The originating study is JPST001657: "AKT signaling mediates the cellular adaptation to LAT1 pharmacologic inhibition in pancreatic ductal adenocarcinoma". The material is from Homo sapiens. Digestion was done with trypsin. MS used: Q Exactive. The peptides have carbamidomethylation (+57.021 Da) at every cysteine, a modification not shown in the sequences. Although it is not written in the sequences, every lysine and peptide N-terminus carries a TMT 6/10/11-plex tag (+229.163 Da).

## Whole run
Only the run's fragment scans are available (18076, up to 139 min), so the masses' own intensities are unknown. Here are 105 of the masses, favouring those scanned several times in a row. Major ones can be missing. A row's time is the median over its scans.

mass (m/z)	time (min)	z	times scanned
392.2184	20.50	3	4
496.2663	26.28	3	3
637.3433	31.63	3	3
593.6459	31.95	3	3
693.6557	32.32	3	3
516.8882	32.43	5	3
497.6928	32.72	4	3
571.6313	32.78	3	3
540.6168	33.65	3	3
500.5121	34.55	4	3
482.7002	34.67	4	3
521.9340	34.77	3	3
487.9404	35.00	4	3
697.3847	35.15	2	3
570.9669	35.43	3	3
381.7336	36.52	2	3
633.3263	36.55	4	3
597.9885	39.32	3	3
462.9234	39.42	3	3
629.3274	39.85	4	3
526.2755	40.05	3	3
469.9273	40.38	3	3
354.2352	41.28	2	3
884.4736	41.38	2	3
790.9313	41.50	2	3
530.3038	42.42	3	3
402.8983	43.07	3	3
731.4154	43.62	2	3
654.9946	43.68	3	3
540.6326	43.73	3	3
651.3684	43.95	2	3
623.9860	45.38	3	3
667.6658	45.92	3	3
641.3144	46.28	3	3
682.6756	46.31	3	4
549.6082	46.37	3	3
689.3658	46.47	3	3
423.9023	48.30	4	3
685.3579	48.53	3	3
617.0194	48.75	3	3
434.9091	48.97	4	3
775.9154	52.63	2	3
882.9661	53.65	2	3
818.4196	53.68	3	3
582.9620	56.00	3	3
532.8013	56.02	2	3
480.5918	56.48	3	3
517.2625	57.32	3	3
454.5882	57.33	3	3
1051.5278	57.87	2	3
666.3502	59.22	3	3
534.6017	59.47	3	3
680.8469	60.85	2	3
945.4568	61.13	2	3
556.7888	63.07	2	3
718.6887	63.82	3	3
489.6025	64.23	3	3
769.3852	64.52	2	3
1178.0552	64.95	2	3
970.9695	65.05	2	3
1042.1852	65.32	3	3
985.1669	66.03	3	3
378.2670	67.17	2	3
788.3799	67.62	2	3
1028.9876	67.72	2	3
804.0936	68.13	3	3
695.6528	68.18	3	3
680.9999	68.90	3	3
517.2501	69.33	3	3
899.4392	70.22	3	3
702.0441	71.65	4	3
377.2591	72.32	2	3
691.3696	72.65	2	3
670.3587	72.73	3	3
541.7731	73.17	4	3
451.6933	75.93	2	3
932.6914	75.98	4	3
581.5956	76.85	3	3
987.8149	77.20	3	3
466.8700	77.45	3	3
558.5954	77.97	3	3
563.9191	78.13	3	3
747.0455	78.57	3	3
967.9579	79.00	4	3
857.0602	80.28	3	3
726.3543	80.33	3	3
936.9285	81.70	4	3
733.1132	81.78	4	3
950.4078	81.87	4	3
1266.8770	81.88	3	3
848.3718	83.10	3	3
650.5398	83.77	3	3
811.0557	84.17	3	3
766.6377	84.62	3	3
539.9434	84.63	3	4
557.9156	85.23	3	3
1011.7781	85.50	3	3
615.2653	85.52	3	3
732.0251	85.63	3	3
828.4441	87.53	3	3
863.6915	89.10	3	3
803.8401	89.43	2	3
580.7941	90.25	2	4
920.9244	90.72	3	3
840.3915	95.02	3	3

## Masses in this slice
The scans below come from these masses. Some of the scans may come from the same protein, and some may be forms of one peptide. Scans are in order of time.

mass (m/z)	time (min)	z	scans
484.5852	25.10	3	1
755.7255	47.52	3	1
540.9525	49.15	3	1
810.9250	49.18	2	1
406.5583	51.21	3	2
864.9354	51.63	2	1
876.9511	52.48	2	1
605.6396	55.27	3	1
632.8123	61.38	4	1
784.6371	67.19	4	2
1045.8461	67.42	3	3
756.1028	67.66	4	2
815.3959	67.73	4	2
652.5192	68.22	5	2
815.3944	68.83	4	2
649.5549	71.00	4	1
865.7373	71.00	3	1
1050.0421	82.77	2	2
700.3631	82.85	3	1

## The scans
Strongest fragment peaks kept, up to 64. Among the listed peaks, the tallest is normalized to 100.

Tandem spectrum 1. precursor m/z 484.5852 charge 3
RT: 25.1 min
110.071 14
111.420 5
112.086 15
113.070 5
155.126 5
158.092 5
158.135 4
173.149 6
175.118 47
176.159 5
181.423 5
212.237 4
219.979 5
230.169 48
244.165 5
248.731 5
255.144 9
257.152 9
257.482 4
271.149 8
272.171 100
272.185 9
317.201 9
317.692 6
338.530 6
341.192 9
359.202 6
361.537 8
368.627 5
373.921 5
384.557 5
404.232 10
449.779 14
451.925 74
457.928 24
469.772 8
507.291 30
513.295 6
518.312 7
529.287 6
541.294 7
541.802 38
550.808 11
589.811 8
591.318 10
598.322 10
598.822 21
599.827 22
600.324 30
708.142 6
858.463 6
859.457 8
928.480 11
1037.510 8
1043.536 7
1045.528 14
Sequence: SSHKDS(ph)PR
Est. probability: 99%
Source protein: U2 snRNP-associated SURP motif-containing protein (U2SURP, O15042)
Peak annotations: 110.07 [immonium H], 112.09 [immonium R-17], 158.09 [y1-17], 175.12 [y1], 230.17 [whole tag], 255.14 [y2-17], 271.15 [b3^2], 272.17 [y2], 317.20 [b1], 341.19 [y3-98], 404.23 [b2], 449.78 [b4^2], 451.93 [parent-98^3], 507.29 [b5^2], 513.30 [a3], 541.29 [b3], 541.80 [b6-98^2]

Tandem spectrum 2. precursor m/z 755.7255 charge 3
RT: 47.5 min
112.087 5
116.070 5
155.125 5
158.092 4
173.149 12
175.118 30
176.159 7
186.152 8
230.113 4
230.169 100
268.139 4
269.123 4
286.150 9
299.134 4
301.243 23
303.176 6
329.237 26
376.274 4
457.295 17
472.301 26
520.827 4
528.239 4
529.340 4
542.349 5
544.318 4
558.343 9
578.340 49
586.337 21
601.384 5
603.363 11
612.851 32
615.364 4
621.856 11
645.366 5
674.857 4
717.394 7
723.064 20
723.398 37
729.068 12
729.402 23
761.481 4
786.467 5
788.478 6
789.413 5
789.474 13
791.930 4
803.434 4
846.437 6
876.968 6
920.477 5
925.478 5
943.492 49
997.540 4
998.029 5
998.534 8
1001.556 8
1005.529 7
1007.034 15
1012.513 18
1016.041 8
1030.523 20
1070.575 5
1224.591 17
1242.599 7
Sequence: VQEKPDS(ph)PGGSTQIQR
Est. probability: 99%
Source protein: Unconventional myosin-IXb (MYO9B, Q13459)
Peak annotations: 112.09 [immonium R-17], 158.09 [y1-17], 175.12 [y1], 230.11 [int. TQ], 230.17 [whole tag], 286.15 [y2-17], 299.13 [int. PGGS], 301.24 [a1], 303.18 [y2], 329.24 [b1], 457.30 [b2], 472.30 [b4^2], 520.83 [b5^2], 528.24 [int. PGGSTQ], 544.32 [y4], 558.34 [a3], 578.34 [b6^2], 586.34 [b3], 612.85 [b7-98^2], 615.36 [int. QEK], 645.37 [y5], 723.06 [parent-98^3], 723.40 [parent-98^3 13C], 789.41 [y7], 846.44 [y8], 925.48 [y9-18], 943.49 [y9], 1012.51 [y10-98], 1224.59 [y12-98]

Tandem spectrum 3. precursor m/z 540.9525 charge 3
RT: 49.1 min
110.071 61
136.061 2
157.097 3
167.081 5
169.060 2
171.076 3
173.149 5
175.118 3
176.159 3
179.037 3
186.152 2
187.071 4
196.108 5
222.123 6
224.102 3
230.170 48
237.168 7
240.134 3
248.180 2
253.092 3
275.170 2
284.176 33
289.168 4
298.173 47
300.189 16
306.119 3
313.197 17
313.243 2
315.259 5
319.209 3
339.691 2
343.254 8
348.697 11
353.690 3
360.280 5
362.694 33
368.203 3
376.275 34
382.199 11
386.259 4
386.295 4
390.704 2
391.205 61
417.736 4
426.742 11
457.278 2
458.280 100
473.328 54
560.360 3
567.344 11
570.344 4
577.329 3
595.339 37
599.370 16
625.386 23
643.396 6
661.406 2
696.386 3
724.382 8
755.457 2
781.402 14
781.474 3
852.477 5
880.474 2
Sequence: LDHEGVT(ph)SPK
Est. probability: 90%
Competing matches: LDHEGVTS(ph)PK, 5%
Positional isomers that this scan does not fully resolve.
Source protein: Trinucleotide repeat-containing gene 18 protein (TNRC18, O15417) (or a close relative)
Peak annotations under the best match: 110.07 [immonium H], 157.10 [int. GV], 169.06 [int. EG-18], 187.07 [int. EG], 230.17 [whole tag], 237.17 [y2^2], 253.09 [int. DH], 289.17 [b3-18^2], 298.17 [b3^2], 315.26 [a1], 343.25 [b1], 353.69 [b4-18^2], 362.69 [b4^2], 376.28 [y1], 382.20 [b5-18^2], 391.21 [b5^2], 458.28 [b2], 473.33 [y2], 560.36 [y3], 567.34 [a3], 577.33 [b3-18], 595.34 [b3], 643.40 [y4-98], 696.39 [a4], 724.38 [b4], 781.40 [b5], 852.48 [a6], 880.47 [b6]

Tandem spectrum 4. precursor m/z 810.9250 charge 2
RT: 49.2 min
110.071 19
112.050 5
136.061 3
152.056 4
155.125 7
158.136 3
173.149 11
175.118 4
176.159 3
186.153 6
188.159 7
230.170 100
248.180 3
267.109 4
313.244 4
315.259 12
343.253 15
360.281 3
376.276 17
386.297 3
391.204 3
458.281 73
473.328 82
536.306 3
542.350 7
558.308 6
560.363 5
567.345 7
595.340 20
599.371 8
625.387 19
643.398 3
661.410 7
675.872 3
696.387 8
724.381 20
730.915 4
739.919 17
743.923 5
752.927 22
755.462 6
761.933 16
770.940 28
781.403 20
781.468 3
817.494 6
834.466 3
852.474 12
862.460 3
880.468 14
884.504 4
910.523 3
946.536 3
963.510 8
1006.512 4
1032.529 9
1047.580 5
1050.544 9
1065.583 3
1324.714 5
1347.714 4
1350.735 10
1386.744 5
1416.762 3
The same neutral mass as scan 3, in a different charge state and at about the same time. Shared peaks include scan 3's b3, b4, b5, b5^2, b6, y1, y2 and y3.
Sequence: LDHEGVT(ph)SPK
Est. probability: 60%
Competing matches: LDHEGVTS(ph)PK, 40%
Positional isomers that this scan does not fully resolve.
Source protein: Trinucleotide repeat-containing gene 18 protein (TNRC18, O15417) (or a close relative)
Peak annotations under the best match: 110.07 [immonium H], 230.17 [whole tag], 267.11 [int. HE], 315.26 [a1], 343.25 [b1], 376.28 [y1], 391.20 [b5^2], 458.28 [b2], 473.33 [y2], 542.35 [y3-18], 560.36 [y3], 567.35 [a3], 595.34 [b3], 643.40 [y4-98], 696.39 [a4], 724.38 [b4], 761.93 [parent-98^2], 781.40 [b5], 852.47 [a6], 862.46 [b6-18], 880.47 [b6], 963.51 [b7-98], 1050.54 [b8-98], 1065.58 [y8-98]

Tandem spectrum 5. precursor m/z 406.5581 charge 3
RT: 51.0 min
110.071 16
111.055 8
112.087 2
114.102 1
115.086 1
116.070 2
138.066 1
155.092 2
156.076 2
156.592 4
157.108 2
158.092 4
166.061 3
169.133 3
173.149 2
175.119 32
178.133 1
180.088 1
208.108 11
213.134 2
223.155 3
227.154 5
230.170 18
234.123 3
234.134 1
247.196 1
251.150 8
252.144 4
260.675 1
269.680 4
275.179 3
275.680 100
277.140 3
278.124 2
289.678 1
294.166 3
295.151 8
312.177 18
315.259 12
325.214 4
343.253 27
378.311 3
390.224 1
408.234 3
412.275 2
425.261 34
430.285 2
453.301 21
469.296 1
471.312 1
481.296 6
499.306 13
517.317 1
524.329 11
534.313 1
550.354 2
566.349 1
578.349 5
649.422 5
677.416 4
Sequence: LSS(ph)PVLHR
Est. probability: 95%
Source protein: Drebrin (DBN1, Q16643)
Peak annotations: 110.07 [immonium H], 112.09 [immonium R-17], 156.59 [y2^2], 157.11 [y1-18], 158.09 [y1-17], 175.12 [y1], 213.13 [y3^2], 223.16 [int. LH-28], 230.17 [whole tag], 251.15 [int. LH], 294.17 [y2-18], 295.15 [y2-17], 312.18 [y2], 315.26 [a1], 343.25 [b1], 408.23 [y3-17], 412.28 [b2-18], 425.26 [y3], 430.29 [b2], 499.31 [b3-98], 524.33 [y4]

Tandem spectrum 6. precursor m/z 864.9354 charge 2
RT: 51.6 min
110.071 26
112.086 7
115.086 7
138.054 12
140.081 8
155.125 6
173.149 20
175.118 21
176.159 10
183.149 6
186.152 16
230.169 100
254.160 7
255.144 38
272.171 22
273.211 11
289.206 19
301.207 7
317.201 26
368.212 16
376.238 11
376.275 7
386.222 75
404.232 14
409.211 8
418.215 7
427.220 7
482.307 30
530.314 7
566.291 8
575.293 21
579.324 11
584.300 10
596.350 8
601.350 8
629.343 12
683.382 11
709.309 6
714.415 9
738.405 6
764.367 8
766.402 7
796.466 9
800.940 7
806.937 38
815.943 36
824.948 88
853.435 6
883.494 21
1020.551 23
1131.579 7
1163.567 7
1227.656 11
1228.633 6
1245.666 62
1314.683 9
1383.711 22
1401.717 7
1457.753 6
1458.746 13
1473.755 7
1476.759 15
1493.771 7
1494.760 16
Sequence: SS(ph)PQHSLSNPLPR
Est. probability: 99%
Source protein: Serine/threonine-protein kinase tousled-like 2 (TLK2, Q86UE8)
Peak annotations: 110.07 [immonium H], 112.09 [immonium R-17], 175.12 [y1], 230.17 [whole tag], 254.16 [y2-18], 255.14 [y2-17], 272.17 [y2], 289.21 [a1], 317.20 [b1], 386.22 [b2-98], 418.22 [b6-98^2], 482.31 [y4], 575.29 [b9-98^2], 579.32 [y5-17], 596.35 [y5], 683.38 [y6], 709.31 [b4], 796.47 [y7], 815.94 [parent-98^2], 883.49 [y8], 1020.55 [y9], 1131.58 [y10-17], 1227.66 [y11-18], 1228.63 [y11-17], 1245.67 [y11], 1314.68 [y12-98]

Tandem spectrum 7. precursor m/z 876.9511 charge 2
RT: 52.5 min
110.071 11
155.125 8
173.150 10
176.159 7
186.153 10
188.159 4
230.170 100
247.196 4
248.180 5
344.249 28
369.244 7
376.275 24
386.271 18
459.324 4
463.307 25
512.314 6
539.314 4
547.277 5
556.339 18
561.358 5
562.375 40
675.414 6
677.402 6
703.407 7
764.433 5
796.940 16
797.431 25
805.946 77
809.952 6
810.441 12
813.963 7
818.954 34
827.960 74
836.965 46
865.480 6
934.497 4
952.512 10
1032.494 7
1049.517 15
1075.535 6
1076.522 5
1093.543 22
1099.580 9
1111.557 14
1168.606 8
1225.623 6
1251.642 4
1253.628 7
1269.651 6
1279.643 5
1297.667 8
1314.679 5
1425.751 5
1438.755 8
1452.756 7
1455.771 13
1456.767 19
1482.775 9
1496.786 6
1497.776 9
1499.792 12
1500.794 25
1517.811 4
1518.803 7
Sequence: RTS(ph)FSTSDVSK
Est. probability: 85%
Competing matches: RT(ph)SFSTSDVSK, 10%
Positional isomers that this scan does not fully resolve.
Source protein: Unconventional myosin-IXb (MYO9B, Q13459)
Peak annotations under the best match: 230.17 [whole tag], 376.28 [y1], 386.27 [b1], 459.32 [a2], 463.31 [y2], 547.28 [b8-98^2], 556.34 [b3-98], 562.38 [y3], 677.40 [y4], 703.41 [b4-98], 764.43 [y5], 827.96 [parent-98^2], 865.48 [y6], 934.50 [y7-18], 952.51 [y7], 1093.54 [b8-98], 1099.58 [y8], 1168.61 [y9-98], 1269.65 [y10-98], 1279.64 [b10-98]

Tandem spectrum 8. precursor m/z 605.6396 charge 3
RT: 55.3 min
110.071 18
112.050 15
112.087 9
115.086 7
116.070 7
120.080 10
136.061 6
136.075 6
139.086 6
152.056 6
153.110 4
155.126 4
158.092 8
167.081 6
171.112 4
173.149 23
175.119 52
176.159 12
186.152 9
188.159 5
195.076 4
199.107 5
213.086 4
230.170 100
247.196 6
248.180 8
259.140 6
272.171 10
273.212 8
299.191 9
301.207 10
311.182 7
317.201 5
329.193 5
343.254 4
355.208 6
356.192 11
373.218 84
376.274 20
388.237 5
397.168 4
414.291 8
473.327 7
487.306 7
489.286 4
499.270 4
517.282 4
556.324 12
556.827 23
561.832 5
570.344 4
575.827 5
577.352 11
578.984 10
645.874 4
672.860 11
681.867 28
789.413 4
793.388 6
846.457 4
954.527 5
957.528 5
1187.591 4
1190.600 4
Sequence: SAEFEKPDPT(ph)R
Est. probability: 80%
Competing matches: S(ph)AEFEKPDPTR, 20%
Positional isomers that this scan does not fully resolve.
Source protein: Zinc finger CCHC domain-containing protein 17 (ZCCHC17, Q9NP64)
Peak annotations under the best match: 112.09 [immonium R-17], 120.08 [immonium F], 158.09 [y1-17], 175.12 [y1], 230.17 [whole tag], 317.20 [b1], 355.21 [y3-98], 388.24 [b2], 489.29 [a3], 499.27 [b3-18], 517.28 [b3], 570.34 [int. KPD], 575.83 [b6^2], 672.86 [b8-18^2], 681.87 [b8^2], 793.39 [b5]

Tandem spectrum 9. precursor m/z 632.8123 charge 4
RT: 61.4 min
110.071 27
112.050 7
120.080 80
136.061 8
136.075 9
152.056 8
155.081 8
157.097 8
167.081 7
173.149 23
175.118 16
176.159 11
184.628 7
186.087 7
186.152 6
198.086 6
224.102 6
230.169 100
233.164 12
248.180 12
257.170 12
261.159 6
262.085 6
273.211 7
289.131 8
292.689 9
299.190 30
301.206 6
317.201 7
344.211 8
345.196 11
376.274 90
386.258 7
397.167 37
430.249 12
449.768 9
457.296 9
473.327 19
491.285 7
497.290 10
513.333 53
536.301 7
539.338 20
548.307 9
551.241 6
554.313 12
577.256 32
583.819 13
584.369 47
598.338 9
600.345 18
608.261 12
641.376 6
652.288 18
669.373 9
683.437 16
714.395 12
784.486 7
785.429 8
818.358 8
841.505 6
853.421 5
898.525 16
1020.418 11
Sequence: S(ph)PTGPSNSFLANM(ox)GGTVAHK at M+1
Est. probability: 95%
Source protein: Splicing factor 45 (RBM17, Q96I25)
Peak annotations: 110.07 [immonium H], 120.08 [immonium F], 155.08 [int. GP], 186.09 [int. AN], 230.17 [whole tag], 233.16 [int. FL-28], 257.17 [y2^2], 261.16 [int. FL], 262.09 [int. NM(ox)], 292.69 [y3^2], 376.27 [y1], 397.17 [b1], 449.77 [y7^2], 497.29 [b3-98], 513.33 [y2], 554.31 [b4-98], 577.26 [b3-18], 584.37 [y3], 652.29 [b4], 683.44 [y4], 784.49 [y5], 818.36 [b6-18], 841.51 [y6], 898.53 [y7], 1020.42 [b8-17]

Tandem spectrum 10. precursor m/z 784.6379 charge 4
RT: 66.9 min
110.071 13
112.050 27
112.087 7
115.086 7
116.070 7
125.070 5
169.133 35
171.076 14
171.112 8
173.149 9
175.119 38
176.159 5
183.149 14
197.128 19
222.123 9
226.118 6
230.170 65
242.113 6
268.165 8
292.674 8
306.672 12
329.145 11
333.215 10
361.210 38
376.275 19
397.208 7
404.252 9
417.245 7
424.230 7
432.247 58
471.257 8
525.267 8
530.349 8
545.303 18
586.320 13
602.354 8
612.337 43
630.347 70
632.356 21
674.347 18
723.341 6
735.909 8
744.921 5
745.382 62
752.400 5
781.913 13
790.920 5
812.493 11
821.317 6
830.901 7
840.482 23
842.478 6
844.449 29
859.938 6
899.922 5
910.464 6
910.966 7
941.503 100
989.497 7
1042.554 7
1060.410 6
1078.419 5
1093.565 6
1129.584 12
Sequence: MAPTPIPTRS(ph)PSDSSTASTPVAEQIER
Est. probability: 80%
Competing matches: MAPTPIPT(ph)RSPSDSSTASTPVAEQIER, 15%
Positional isomers that this scan does not fully resolve.
Source protein: Drebrin (DBN1, Q16643)
Peak annotations under the best match: 112.09 [immonium R-17], 169.13 [int. PV-28], 171.11 [int. VA], 175.12 [y1], 197.13 [int. PV], 230.17 [whole tag], 268.17 [int. PVA], 329.15 [int. AEQ], 333.22 [a1], 361.21 [b1], 397.21 [int. PVAE], 404.25 [a2], 417.25 [y3], 432.25 [b2], 471.26 [y8^2], 525.27 [int. PVAEQ], 545.30 [y4], 602.35 [a4], 612.34 [b4-18], 630.35 [b4], 632.36 [b10-98^2], 674.35 [y5], 745.38 [y6], 781.91 [b13-98^2], 812.49 [a6], 830.90 [b13^2], 840.48 [b6], 844.45 [y7], 941.50 [y8], 1042.55 [y9], 1129.58 [y10]

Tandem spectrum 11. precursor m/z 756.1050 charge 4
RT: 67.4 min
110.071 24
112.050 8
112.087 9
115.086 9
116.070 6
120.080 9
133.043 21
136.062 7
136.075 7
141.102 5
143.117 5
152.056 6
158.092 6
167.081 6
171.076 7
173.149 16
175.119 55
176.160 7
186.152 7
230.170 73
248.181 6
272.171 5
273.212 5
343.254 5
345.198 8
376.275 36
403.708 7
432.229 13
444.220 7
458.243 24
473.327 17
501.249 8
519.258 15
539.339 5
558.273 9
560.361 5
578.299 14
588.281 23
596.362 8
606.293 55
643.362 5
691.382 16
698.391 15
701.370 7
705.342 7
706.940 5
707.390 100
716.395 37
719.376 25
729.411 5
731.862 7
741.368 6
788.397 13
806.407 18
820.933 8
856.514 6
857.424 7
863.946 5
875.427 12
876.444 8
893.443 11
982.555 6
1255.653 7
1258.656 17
Sequence: DSSSLSSCTSGILEERS(ph)PAFRGPDR at M+1
Est. probability: 50%
Competing matches: DSSSLSSCTS(ph)GILEERSPAFRGPDR at M+1, 20%; DSSSLSSCT(ph)SGILEERSPAFRGPDR at M+1, 15%
Positional isomers that this scan does not fully resolve.
Source protein: Cdc42 effector protein 4 (CDC42EP4, Q9H3Q1)
Peak annotations under the best match: 112.09 [immonium R-17], 120.08 [immonium F], 133.04 [immonium C(cam)], 158.09 [y1-17], 175.12 [y1], 230.17 [whole tag], 345.20 [b1], 432.23 [b2], 444.22 [y4], 458.24 [y8^2], 501.25 [b3-18], 519.26 [b3], 578.30 [a4], 588.28 [b4-18], 606.29 [b4], 691.38 [a5], 701.37 [b5-18], 719.38 [b5], 788.40 [b6-18], 806.41 [b6], 875.43 [b7-18], 893.44 [b7]

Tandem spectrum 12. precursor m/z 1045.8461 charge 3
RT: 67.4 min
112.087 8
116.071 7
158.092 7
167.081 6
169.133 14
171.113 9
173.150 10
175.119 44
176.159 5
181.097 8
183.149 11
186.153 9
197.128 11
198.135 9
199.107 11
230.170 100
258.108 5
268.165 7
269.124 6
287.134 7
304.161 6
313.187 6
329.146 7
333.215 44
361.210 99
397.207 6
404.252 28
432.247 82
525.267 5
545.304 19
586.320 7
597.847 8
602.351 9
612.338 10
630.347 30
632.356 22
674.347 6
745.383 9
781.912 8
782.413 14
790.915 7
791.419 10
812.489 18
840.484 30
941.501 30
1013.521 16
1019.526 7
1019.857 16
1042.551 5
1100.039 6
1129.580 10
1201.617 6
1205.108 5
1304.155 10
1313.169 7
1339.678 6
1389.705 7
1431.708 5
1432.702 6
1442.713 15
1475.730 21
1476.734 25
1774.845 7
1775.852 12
Sequence: MAPTPIPTRS(ph)PSDSSTASTPVAEQIER
Est. probability: 98%
Source protein: Drebrin (DBN1, Q16643)
Peak annotations: 112.09 [immonium R-17], 158.09 [y1-17], 169.13 [int. PV-28], 171.11 [int. VA], 175.12 [y1], 181.10 [int. PT-18], 197.13 [int. PV], 199.11 [int. PT], 230.17 [whole tag], 258.11 [int. EQ], 268.17 [int. PVA], 287.13 [y2-17], 304.16 [y2], 329.15 [int. AEQ], 333.22 [a1], 361.21 [b1], 397.21 [int. PVAE], 404.25 [a2], 432.25 [b2], 525.27 [int. PVAEQ], 545.30 [y4], 597.85 [b9^2], 602.35 [a4], 612.34 [b4-18], 630.35 [b4], 632.36 [b10-98^2], 674.35 [y5], 745.38 [y6], 781.91 [b13-98^2], 782.41 [b13-98^2 13C], 812.49 [a6], 840.48 [b6], 941.50 [y8], 1042.55 [y9], 1129.58 [y10], 1475.73 [y14], 1476.73 [y14 13C], 1774.85 [y17], 1775.85 [y17 13C]

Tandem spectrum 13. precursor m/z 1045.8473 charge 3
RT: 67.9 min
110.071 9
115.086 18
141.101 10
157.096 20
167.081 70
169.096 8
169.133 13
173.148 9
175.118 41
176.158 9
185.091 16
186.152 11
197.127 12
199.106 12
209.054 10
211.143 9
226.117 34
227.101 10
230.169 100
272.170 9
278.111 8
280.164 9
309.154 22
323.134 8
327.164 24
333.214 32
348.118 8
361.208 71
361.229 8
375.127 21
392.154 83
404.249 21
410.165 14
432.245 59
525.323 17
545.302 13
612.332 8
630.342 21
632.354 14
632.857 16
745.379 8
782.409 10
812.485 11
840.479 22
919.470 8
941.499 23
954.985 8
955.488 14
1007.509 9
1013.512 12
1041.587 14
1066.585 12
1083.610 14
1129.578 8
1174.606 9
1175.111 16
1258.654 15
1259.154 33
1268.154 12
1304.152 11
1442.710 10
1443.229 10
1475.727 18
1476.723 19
The same precursor as scan 12. The peaks in common include that scan's b4, b6, y1, y4, y6, y8, y10 and y14.
Sequence: MAPTPIPTRS(ph)PSDSSTASTPVAEQIER
Est. probability: 75%
Competing matches: MAPTPIPT(ph)RSPSDSSTASTPVAEQIER, 10%
Positional isomers that this scan does not fully resolve.
Source protein: Drebrin (DBN1, Q16643)
Peak annotations under the best match: 175.12 [y1], 230.17 [whole tag], 333.21 [a1], 361.21 [b1], 404.25 [a2], 432.25 [b2], 545.30 [y4], 612.33 [b4-18], 630.34 [b4], 632.35 [b10-98^2], 632.86 [b10-98^2 13C], 745.38 [y6], 812.49 [a6], 840.48 [b6], 919.47 [b16-98^2], 941.50 [y8], 954.99 [b17-98^2], 955.49 [b17-98^2 13C], 1129.58 [y10], 1475.73 [y14], 1476.72 [y14 13C]

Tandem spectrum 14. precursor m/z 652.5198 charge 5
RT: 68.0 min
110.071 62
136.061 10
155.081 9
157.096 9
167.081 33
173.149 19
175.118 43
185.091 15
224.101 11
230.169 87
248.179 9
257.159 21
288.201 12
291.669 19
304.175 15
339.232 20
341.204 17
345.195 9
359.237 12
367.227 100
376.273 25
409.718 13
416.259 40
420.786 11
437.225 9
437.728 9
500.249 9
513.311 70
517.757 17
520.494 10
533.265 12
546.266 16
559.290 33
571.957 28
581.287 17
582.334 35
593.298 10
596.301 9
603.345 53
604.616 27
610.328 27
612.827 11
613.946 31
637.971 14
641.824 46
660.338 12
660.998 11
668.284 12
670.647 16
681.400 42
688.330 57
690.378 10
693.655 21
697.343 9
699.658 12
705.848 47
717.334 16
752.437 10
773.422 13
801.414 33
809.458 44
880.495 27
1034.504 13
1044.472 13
Sequence: HPPEQTNGVHT(ph)PPHVASALAGAVS(ph)PGALR at M+1
Est. probability: 50%
Competing matches: HPPEQT(ph)NGVHTPPHVASALAGAVS(ph)PGALR at M+1, 20%; HPPEQTNGVHTPPHVAS(ph)ALAGAVS(ph)PGALR at M+1, 5%
Positional isomers that this scan does not fully resolve.
Source protein: F-box only protein 42 (FBXO42, Q6P3S6), if the peptide is right
Peak annotations under the best match: 110.07 [immonium H], 155.08 [int. PG], 157.10 [int. GV], 175.12 [y1], 230.17 [whole tag], 257.16 [y5^2], 288.20 [y2], 291.67 [y6-98^2], 339.23 [a1], 341.20 [y7-98^2], 359.24 [y3], 367.23 [b1], 409.72 [b5^2], 416.26 [y4], 513.31 [y5], 582.33 [y6-98], 681.40 [y7-98], 690.38 [b4], 752.44 [y8-98], 809.46 [y9-98], 880.50 [y10-98]

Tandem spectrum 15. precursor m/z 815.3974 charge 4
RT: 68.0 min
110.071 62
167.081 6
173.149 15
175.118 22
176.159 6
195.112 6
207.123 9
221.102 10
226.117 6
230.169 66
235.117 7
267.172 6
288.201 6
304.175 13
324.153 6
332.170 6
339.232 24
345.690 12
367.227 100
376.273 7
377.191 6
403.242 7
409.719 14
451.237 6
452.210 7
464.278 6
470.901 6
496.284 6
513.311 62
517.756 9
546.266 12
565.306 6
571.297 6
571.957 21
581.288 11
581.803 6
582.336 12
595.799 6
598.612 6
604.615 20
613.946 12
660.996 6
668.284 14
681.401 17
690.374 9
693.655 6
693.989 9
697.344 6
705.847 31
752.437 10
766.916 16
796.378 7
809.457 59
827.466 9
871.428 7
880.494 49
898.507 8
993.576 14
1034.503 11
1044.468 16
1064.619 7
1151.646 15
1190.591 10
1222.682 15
Sequence: HPPEQT(ph)N(deam)GVHTPPHVASALAGAVS(ph)PGALR
Est. probability: 90%
Source protein: F-box only protein 42 (FBXO42, Q6P3S6)
Peak annotations: 110.07 [immonium H], 175.12 [y1], 195.11 [int. PP], 207.12 [int. PH-28], 226.12 [int. PGA], 230.17 [whole tag], 235.12 [int. PH], 288.20 [y2], 324.15 [int. PPE], 332.17 [int. PPH], 339.23 [a1], 345.69 [b4^2], 367.23 [b1], 409.72 [b5^2], 451.24 [b6-98^2], 452.21 [int. PPEQ], 464.28 [b2], 496.28 [y5-17], 513.31 [y5], 581.80 [y12^2], 582.34 [y6-98], 613.95 [b14^3], 681.40 [y7-98], 690.37 [b4], 705.85 [b11-98^2], 752.44 [y8-98], 809.46 [y9-98], 871.43 [b14-98^2], 880.49 [y10-98], 993.58 [y11-98], 1064.62 [y12-98], 1151.65 [y13-98], 1222.68 [y14-98]

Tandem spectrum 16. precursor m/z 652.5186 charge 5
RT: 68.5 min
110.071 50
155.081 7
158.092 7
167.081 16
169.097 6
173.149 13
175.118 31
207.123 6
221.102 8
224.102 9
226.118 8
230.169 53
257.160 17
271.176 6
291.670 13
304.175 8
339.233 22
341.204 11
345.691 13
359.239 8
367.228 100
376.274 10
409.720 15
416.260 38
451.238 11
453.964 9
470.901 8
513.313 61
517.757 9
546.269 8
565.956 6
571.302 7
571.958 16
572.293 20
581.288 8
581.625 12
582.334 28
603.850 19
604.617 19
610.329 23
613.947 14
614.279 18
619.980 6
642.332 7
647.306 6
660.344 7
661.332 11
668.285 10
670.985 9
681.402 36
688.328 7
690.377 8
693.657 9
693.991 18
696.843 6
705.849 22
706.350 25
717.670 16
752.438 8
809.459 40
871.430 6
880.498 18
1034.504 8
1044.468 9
The same neutral mass as scan 15, in a different charge state and at about the same time. A modification may sit on another residue here, which would move the fragments between the two sites. Recurring here: that scan's b1, b4, b4^2, b5^2, b14^3, y1 and y5.
Sequence: HPPEQTN(deam)GVHT(ph)PPHVASALAGAVS(ph)PGALR
Est. probability: 90%
Source protein: F-box only protein 42 (FBXO42, Q6P3S6)
Peak annotations: 110.07 [immonium H], 155.08 [int. PG], 158.09 [y1-17], 175.12 [y1], 226.12 [int. PGA], 230.17 [whole tag], 257.16 [y5^2], 271.18 [y2-17], 291.67 [y6-98^2], 339.23 [a1], 341.20 [y7-98^2], 345.69 [b4^2], 359.24 [y3], 367.23 [b1], 409.72 [b5^2], 416.26 [y4], 451.24 [b6-18^2], 513.31 [y5], 517.76 [b7^2], 546.27 [b8^2], 582.33 [y6-98], 613.95 [b14^3], 614.28 [b14^3 13C], 668.29 [int. PPEQTN(deam)], 681.40 [y7-98], 690.38 [b4], 705.85 [b11-98^2], 706.35 [b11-98^2 13C], 752.44 [y8-98], 809.46 [y9-98], 871.43 [b14-98^2], 880.50 [y10-98], 1034.50 [b7]

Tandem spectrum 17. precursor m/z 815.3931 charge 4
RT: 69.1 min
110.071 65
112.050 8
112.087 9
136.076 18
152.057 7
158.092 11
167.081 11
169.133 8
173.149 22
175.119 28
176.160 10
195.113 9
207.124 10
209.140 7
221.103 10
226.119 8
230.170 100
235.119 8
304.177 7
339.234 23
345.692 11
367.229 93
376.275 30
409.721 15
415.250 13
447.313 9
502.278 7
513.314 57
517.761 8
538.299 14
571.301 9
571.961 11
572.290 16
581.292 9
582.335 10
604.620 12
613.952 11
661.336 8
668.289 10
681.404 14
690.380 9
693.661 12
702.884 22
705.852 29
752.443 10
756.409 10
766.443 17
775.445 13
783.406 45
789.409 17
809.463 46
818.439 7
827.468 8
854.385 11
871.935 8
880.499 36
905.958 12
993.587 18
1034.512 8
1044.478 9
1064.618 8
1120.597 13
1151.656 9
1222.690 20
Sequence: HPPEQTNGVHT(ph)PPHVASALAGAVS(ph)PGALR at M+1
Est. probability: 80%
Competing matches: HPPEQT(ph)NGVHTPPHVASALAGAVS(ph)PGALR at M+1, 10%
Positional isomers that this scan does not fully resolve.
Source protein: F-box only protein 42 (FBXO42, Q6P3S6)
Peak annotations under the best match: 110.07 [immonium H], 112.09 [immonium R-17], 158.09 [y1-17], 175.12 [y1], 195.11 [int. PP], 207.12 [int. PH-28], 226.12 [int. PGA], 230.17 [whole tag], 235.12 [int. PH], 339.23 [a1], 345.69 [b4^2], 367.23 [b1], 409.72 [b5^2], 502.28 [int. PPHVA], 513.31 [y5], 582.34 [y6-98], 681.40 [y7-98], 690.38 [b4], 752.44 [y8-98], 809.46 [y9-98], 818.44 [b5], 880.50 [y10-98], 993.59 [y11-98], 1064.62 [y12-98], 1151.66 [y13-98], 1222.69 [y14-98]

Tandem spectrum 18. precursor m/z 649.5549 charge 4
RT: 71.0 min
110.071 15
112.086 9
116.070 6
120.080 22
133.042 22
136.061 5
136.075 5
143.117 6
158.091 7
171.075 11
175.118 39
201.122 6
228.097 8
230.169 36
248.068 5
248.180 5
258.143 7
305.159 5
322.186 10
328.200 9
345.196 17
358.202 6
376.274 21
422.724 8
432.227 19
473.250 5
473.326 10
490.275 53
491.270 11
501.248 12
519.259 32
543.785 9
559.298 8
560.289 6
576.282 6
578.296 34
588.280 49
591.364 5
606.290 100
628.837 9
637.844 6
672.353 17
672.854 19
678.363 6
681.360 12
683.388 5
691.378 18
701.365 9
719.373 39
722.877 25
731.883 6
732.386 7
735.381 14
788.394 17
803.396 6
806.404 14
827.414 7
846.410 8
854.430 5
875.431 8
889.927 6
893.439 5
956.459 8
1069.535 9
Sequence: DSSSLSSCTSGILEERS(ph)PAFR
Est. probability: 99%
Source protein: Cdc42 effector protein 4 (CDC42EP4, Q9H3Q1)
Peak annotations: 112.09 [immonium R-17], 120.08 [immonium F], 133.04 [immonium C(cam)], 158.09 [y1-17], 175.12 [y1], 201.12 [int. SL], 230.17 [whole tag], 248.07 [int. SC], 258.14 [int. SGI], 305.16 [y2-17], 322.19 [y2], 345.20 [b1], 358.20 [y6-98^2], 422.72 [y7-98^2], 432.23 [b2], 473.25 [y4-17], 490.28 [y4], 501.25 [b3-18], 519.26 [b3], 543.79 [y9-98^2], 559.30 [y5-98], 578.30 [a4], 588.28 [b4-18], 606.29 [b4], 628.84 [y11-98^2], 672.35 [y12-98^2], 672.85 [y12-98^2 13C], 691.38 [a5], 701.37 [b5-18], 719.37 [b5], 722.88 [y13-98^2], 788.39 [b6-18], 806.40 [b6], 846.41 [y15-98^2], 875.43 [b7-18], 889.93 [y16-98^2], 893.44 [b7]

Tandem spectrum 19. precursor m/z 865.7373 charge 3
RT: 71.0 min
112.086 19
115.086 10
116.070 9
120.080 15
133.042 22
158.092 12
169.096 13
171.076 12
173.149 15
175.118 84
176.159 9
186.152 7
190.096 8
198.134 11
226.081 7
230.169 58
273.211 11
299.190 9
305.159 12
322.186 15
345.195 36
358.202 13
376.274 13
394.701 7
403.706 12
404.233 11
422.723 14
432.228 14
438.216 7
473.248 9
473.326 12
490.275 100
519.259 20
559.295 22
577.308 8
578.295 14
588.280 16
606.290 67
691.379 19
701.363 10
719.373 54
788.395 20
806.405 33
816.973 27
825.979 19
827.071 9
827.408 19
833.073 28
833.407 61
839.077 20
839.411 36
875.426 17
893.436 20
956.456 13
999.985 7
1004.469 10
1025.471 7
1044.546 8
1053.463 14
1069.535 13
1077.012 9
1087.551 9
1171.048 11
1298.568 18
Same neutral mass as scan 18, in a different charge state and at about the same time. Recurring here: that scan's b3, b4, b5, b6, b7, y1, y2 and y4.
Sequence: DSSSLSSCTSGILEERS(ph)PAFR
Est. probability: 95%
Source protein: Cdc42 effector protein 4 (CDC42EP4, Q9H3Q1)
Peak annotations: 112.09 [immonium R-17], 120.08 [immonium F], 133.04 [immonium C(cam)], 158.09 [y1-17], 169.10 [int. PA], 175.12 [y1], 230.17 [whole tag], 305.16 [y2-17], 322.19 [y2], 345.20 [b1], 358.20 [y6-98^2], 404.23 [a2], 422.72 [y7-98^2], 432.23 [b2], 473.25 [y4-17], 490.28 [y4], 519.26 [b3], 559.30 [y5-98], 578.30 [a4], 588.28 [b4-18], 606.29 [b4], 691.38 [a5], 701.36 [b5-18], 719.37 [b5], 788.40 [b6-18], 806.41 [b6], 833.07 [parent-98^3], 833.41 [parent-98^3 13C], 875.43 [b7-18], 893.44 [b7], 1004.47 [b17-98^2], 1025.47 [a8], 1053.46 [b8], 1077.01 [y20-98^2], 1298.57 [b11]

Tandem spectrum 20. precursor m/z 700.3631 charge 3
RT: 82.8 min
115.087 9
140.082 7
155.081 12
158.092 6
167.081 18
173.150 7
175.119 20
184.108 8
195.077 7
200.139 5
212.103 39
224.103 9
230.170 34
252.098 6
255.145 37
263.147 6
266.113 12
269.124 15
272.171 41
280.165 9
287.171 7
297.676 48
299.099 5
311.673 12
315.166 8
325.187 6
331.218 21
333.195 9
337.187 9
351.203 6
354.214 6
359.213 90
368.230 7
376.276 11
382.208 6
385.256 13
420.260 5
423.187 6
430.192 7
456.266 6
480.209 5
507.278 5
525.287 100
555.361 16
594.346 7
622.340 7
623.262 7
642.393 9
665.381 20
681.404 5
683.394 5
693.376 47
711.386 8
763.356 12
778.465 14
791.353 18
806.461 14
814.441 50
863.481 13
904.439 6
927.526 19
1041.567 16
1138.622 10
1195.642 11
Sequence: EPS(ph)PALGPNLDGSGLLPR
Est. probability: 99%
Source protein: E3 ubiquitin-protein ligase TRIM56 (TRIM56, Q9BRZ2)
Peak annotations: 155.08 [int. GP], 158.09 [y1-17], 175.12 [y1], 184.11 [int. PN-28], 212.10 [int. PN], 230.17 [whole tag], 255.15 [y2-17], 269.12 [int. GPN], 272.17 [y2], 315.17 [int. GSGL], 325.19 [int. PNL], 331.22 [a1], 359.21 [b1], 368.23 [y3-17], 382.21 [int. LGPN], 385.26 [y3], 456.27 [b2], 525.29 [b3-98], 555.36 [y5], 622.34 [b4-98], 623.26 [b3], 642.39 [y6], 681.40 [y7-18], 693.38 [b5-98], 763.36 [a5], 791.35 [b5], 806.46 [b6-98], 814.44 [y8], 863.48 [b7-98], 904.44 [b6], 927.53 [y9], 1041.57 [y10], 1138.62 [y11], 1195.64 [y12]

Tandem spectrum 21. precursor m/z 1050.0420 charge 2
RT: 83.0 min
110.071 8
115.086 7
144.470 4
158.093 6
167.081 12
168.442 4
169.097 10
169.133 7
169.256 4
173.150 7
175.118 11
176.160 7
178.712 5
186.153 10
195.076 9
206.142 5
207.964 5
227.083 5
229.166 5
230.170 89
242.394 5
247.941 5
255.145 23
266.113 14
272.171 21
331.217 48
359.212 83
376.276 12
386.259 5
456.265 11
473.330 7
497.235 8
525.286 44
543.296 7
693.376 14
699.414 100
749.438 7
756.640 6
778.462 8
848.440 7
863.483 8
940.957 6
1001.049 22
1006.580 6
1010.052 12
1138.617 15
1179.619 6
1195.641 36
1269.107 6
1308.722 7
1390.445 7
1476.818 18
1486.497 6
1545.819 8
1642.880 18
Same neutral mass as scan 20, at another charge and at about the same time. Recurring here: scan 20's b1, b2, y1, y2, y11 and y12.
Sequence: EPS(ph)PALGPNLDGSGLLPR
Est. probability: 99%
Source protein: E3 ubiquitin-protein ligase TRIM56 (TRIM56, Q9BRZ2)
Peak annotations: 158.09 [y1-17], 169.10 [int. PA], 175.12 [y1], 230.17 [whole tag], 255.15 [y2-17], 272.17 [y2], 331.22 [a1], 359.21 [b1], 456.27 [b2], 497.24 [int. PNLDG], 525.29 [b3-98], 693.38 [b5-98], 699.41 [y7], 863.48 [b7-98], 1001.05 [parent-98^2], 1138.62 [y11], 1195.64 [y12], 1308.72 [y13], 1476.82 [y15], 1642.88 [y17-98]

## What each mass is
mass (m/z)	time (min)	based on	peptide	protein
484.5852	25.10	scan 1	SSHKDS(ph)PR	U2SURP
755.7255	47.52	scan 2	VQEKPDS(ph)PGGSTQIQR	MYO9B
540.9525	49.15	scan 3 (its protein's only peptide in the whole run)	LDHEGVT(ph)SPK (site uncertain)	TNRC18 (or a close relative) (rests on one peptide)
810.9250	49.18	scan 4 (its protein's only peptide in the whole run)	LDHEGVT(ph)SPK (site uncertain)	TNRC18 (or a close relative) (rests on one peptide)
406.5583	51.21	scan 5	LSS(ph)PVLHR	DBN1
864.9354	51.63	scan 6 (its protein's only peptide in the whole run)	SS(ph)PQHSLSNPLPR	TLK2 (rests on one peptide)
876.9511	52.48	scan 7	RTS(ph)FSTSDVSK (site uncertain)	MYO9B
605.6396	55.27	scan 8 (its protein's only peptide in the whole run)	SAEFEKPDPT(ph)R (site uncertain)	ZCCHC17 (rests on one peptide)
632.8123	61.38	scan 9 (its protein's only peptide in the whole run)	S(ph)PTGPSNSFLANM(ox)GGTVAHK at M+1	RBM17 (rests on one peptide)
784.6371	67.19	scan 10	MAPTPIPTRS(ph)PSDSSTASTPVAEQIER (site uncertain)	DBN1
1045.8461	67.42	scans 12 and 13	MAPTPIPTRS(ph)PSDSSTASTPVAEQIER	DBN1
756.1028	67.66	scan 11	DSSSLSSCTSGILEERS(ph)PAFRGPDR at M+1 (site uncertain)	CDC42EP4
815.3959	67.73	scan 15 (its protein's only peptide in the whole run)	HPPEQT(ph)N(deam)GVHTPPHVASALAGAVS(ph)PGALR	FBXO42 (rests on one peptide)
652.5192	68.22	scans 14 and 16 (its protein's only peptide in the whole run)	HPPEQTN(deam)GVHT(ph)PPHVASALAGAVS(ph)PGALR	FBXO42 (rests on one peptide)
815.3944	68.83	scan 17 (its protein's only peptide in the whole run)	HPPEQTNGVHT(ph)PPHVASALAGAVS(ph)PGALR at M+1 (site uncertain)	FBXO42 (rests on one peptide)
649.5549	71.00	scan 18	DSSSLSSCTSGILEERS(ph)PAFR	CDC42EP4
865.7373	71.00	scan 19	DSSSLSSCTSGILEERS(ph)PAFR	CDC42EP4
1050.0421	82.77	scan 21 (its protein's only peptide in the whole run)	EPS(ph)PALGPNLDGSGLLPR	TRIM56 (rests on one peptide)
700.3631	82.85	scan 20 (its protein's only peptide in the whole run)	EPS(ph)PALGPNLDGSGLLPR	TRIM56 (rests on one peptide)

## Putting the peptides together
- Scans 2 and 7: 2 peptides of Unconventional myosin-IXb (MYO9B, Q13459). These scans cover residues 1284-1299 and 1352-1362 of its 2157 residues.
- Scans 5, 10, 12 and 13: 2 peptides of Drebrin (DBN1, Q16643). These scans cover residues 140-147 and 328-354 of its 649 residues.
- Scans 11, 18 and 19: 2 peptides of Cdc42 effector protein 4 (CDC42EP4, Q9H3Q1). These scans cover residues 306-330 of its 356 residues.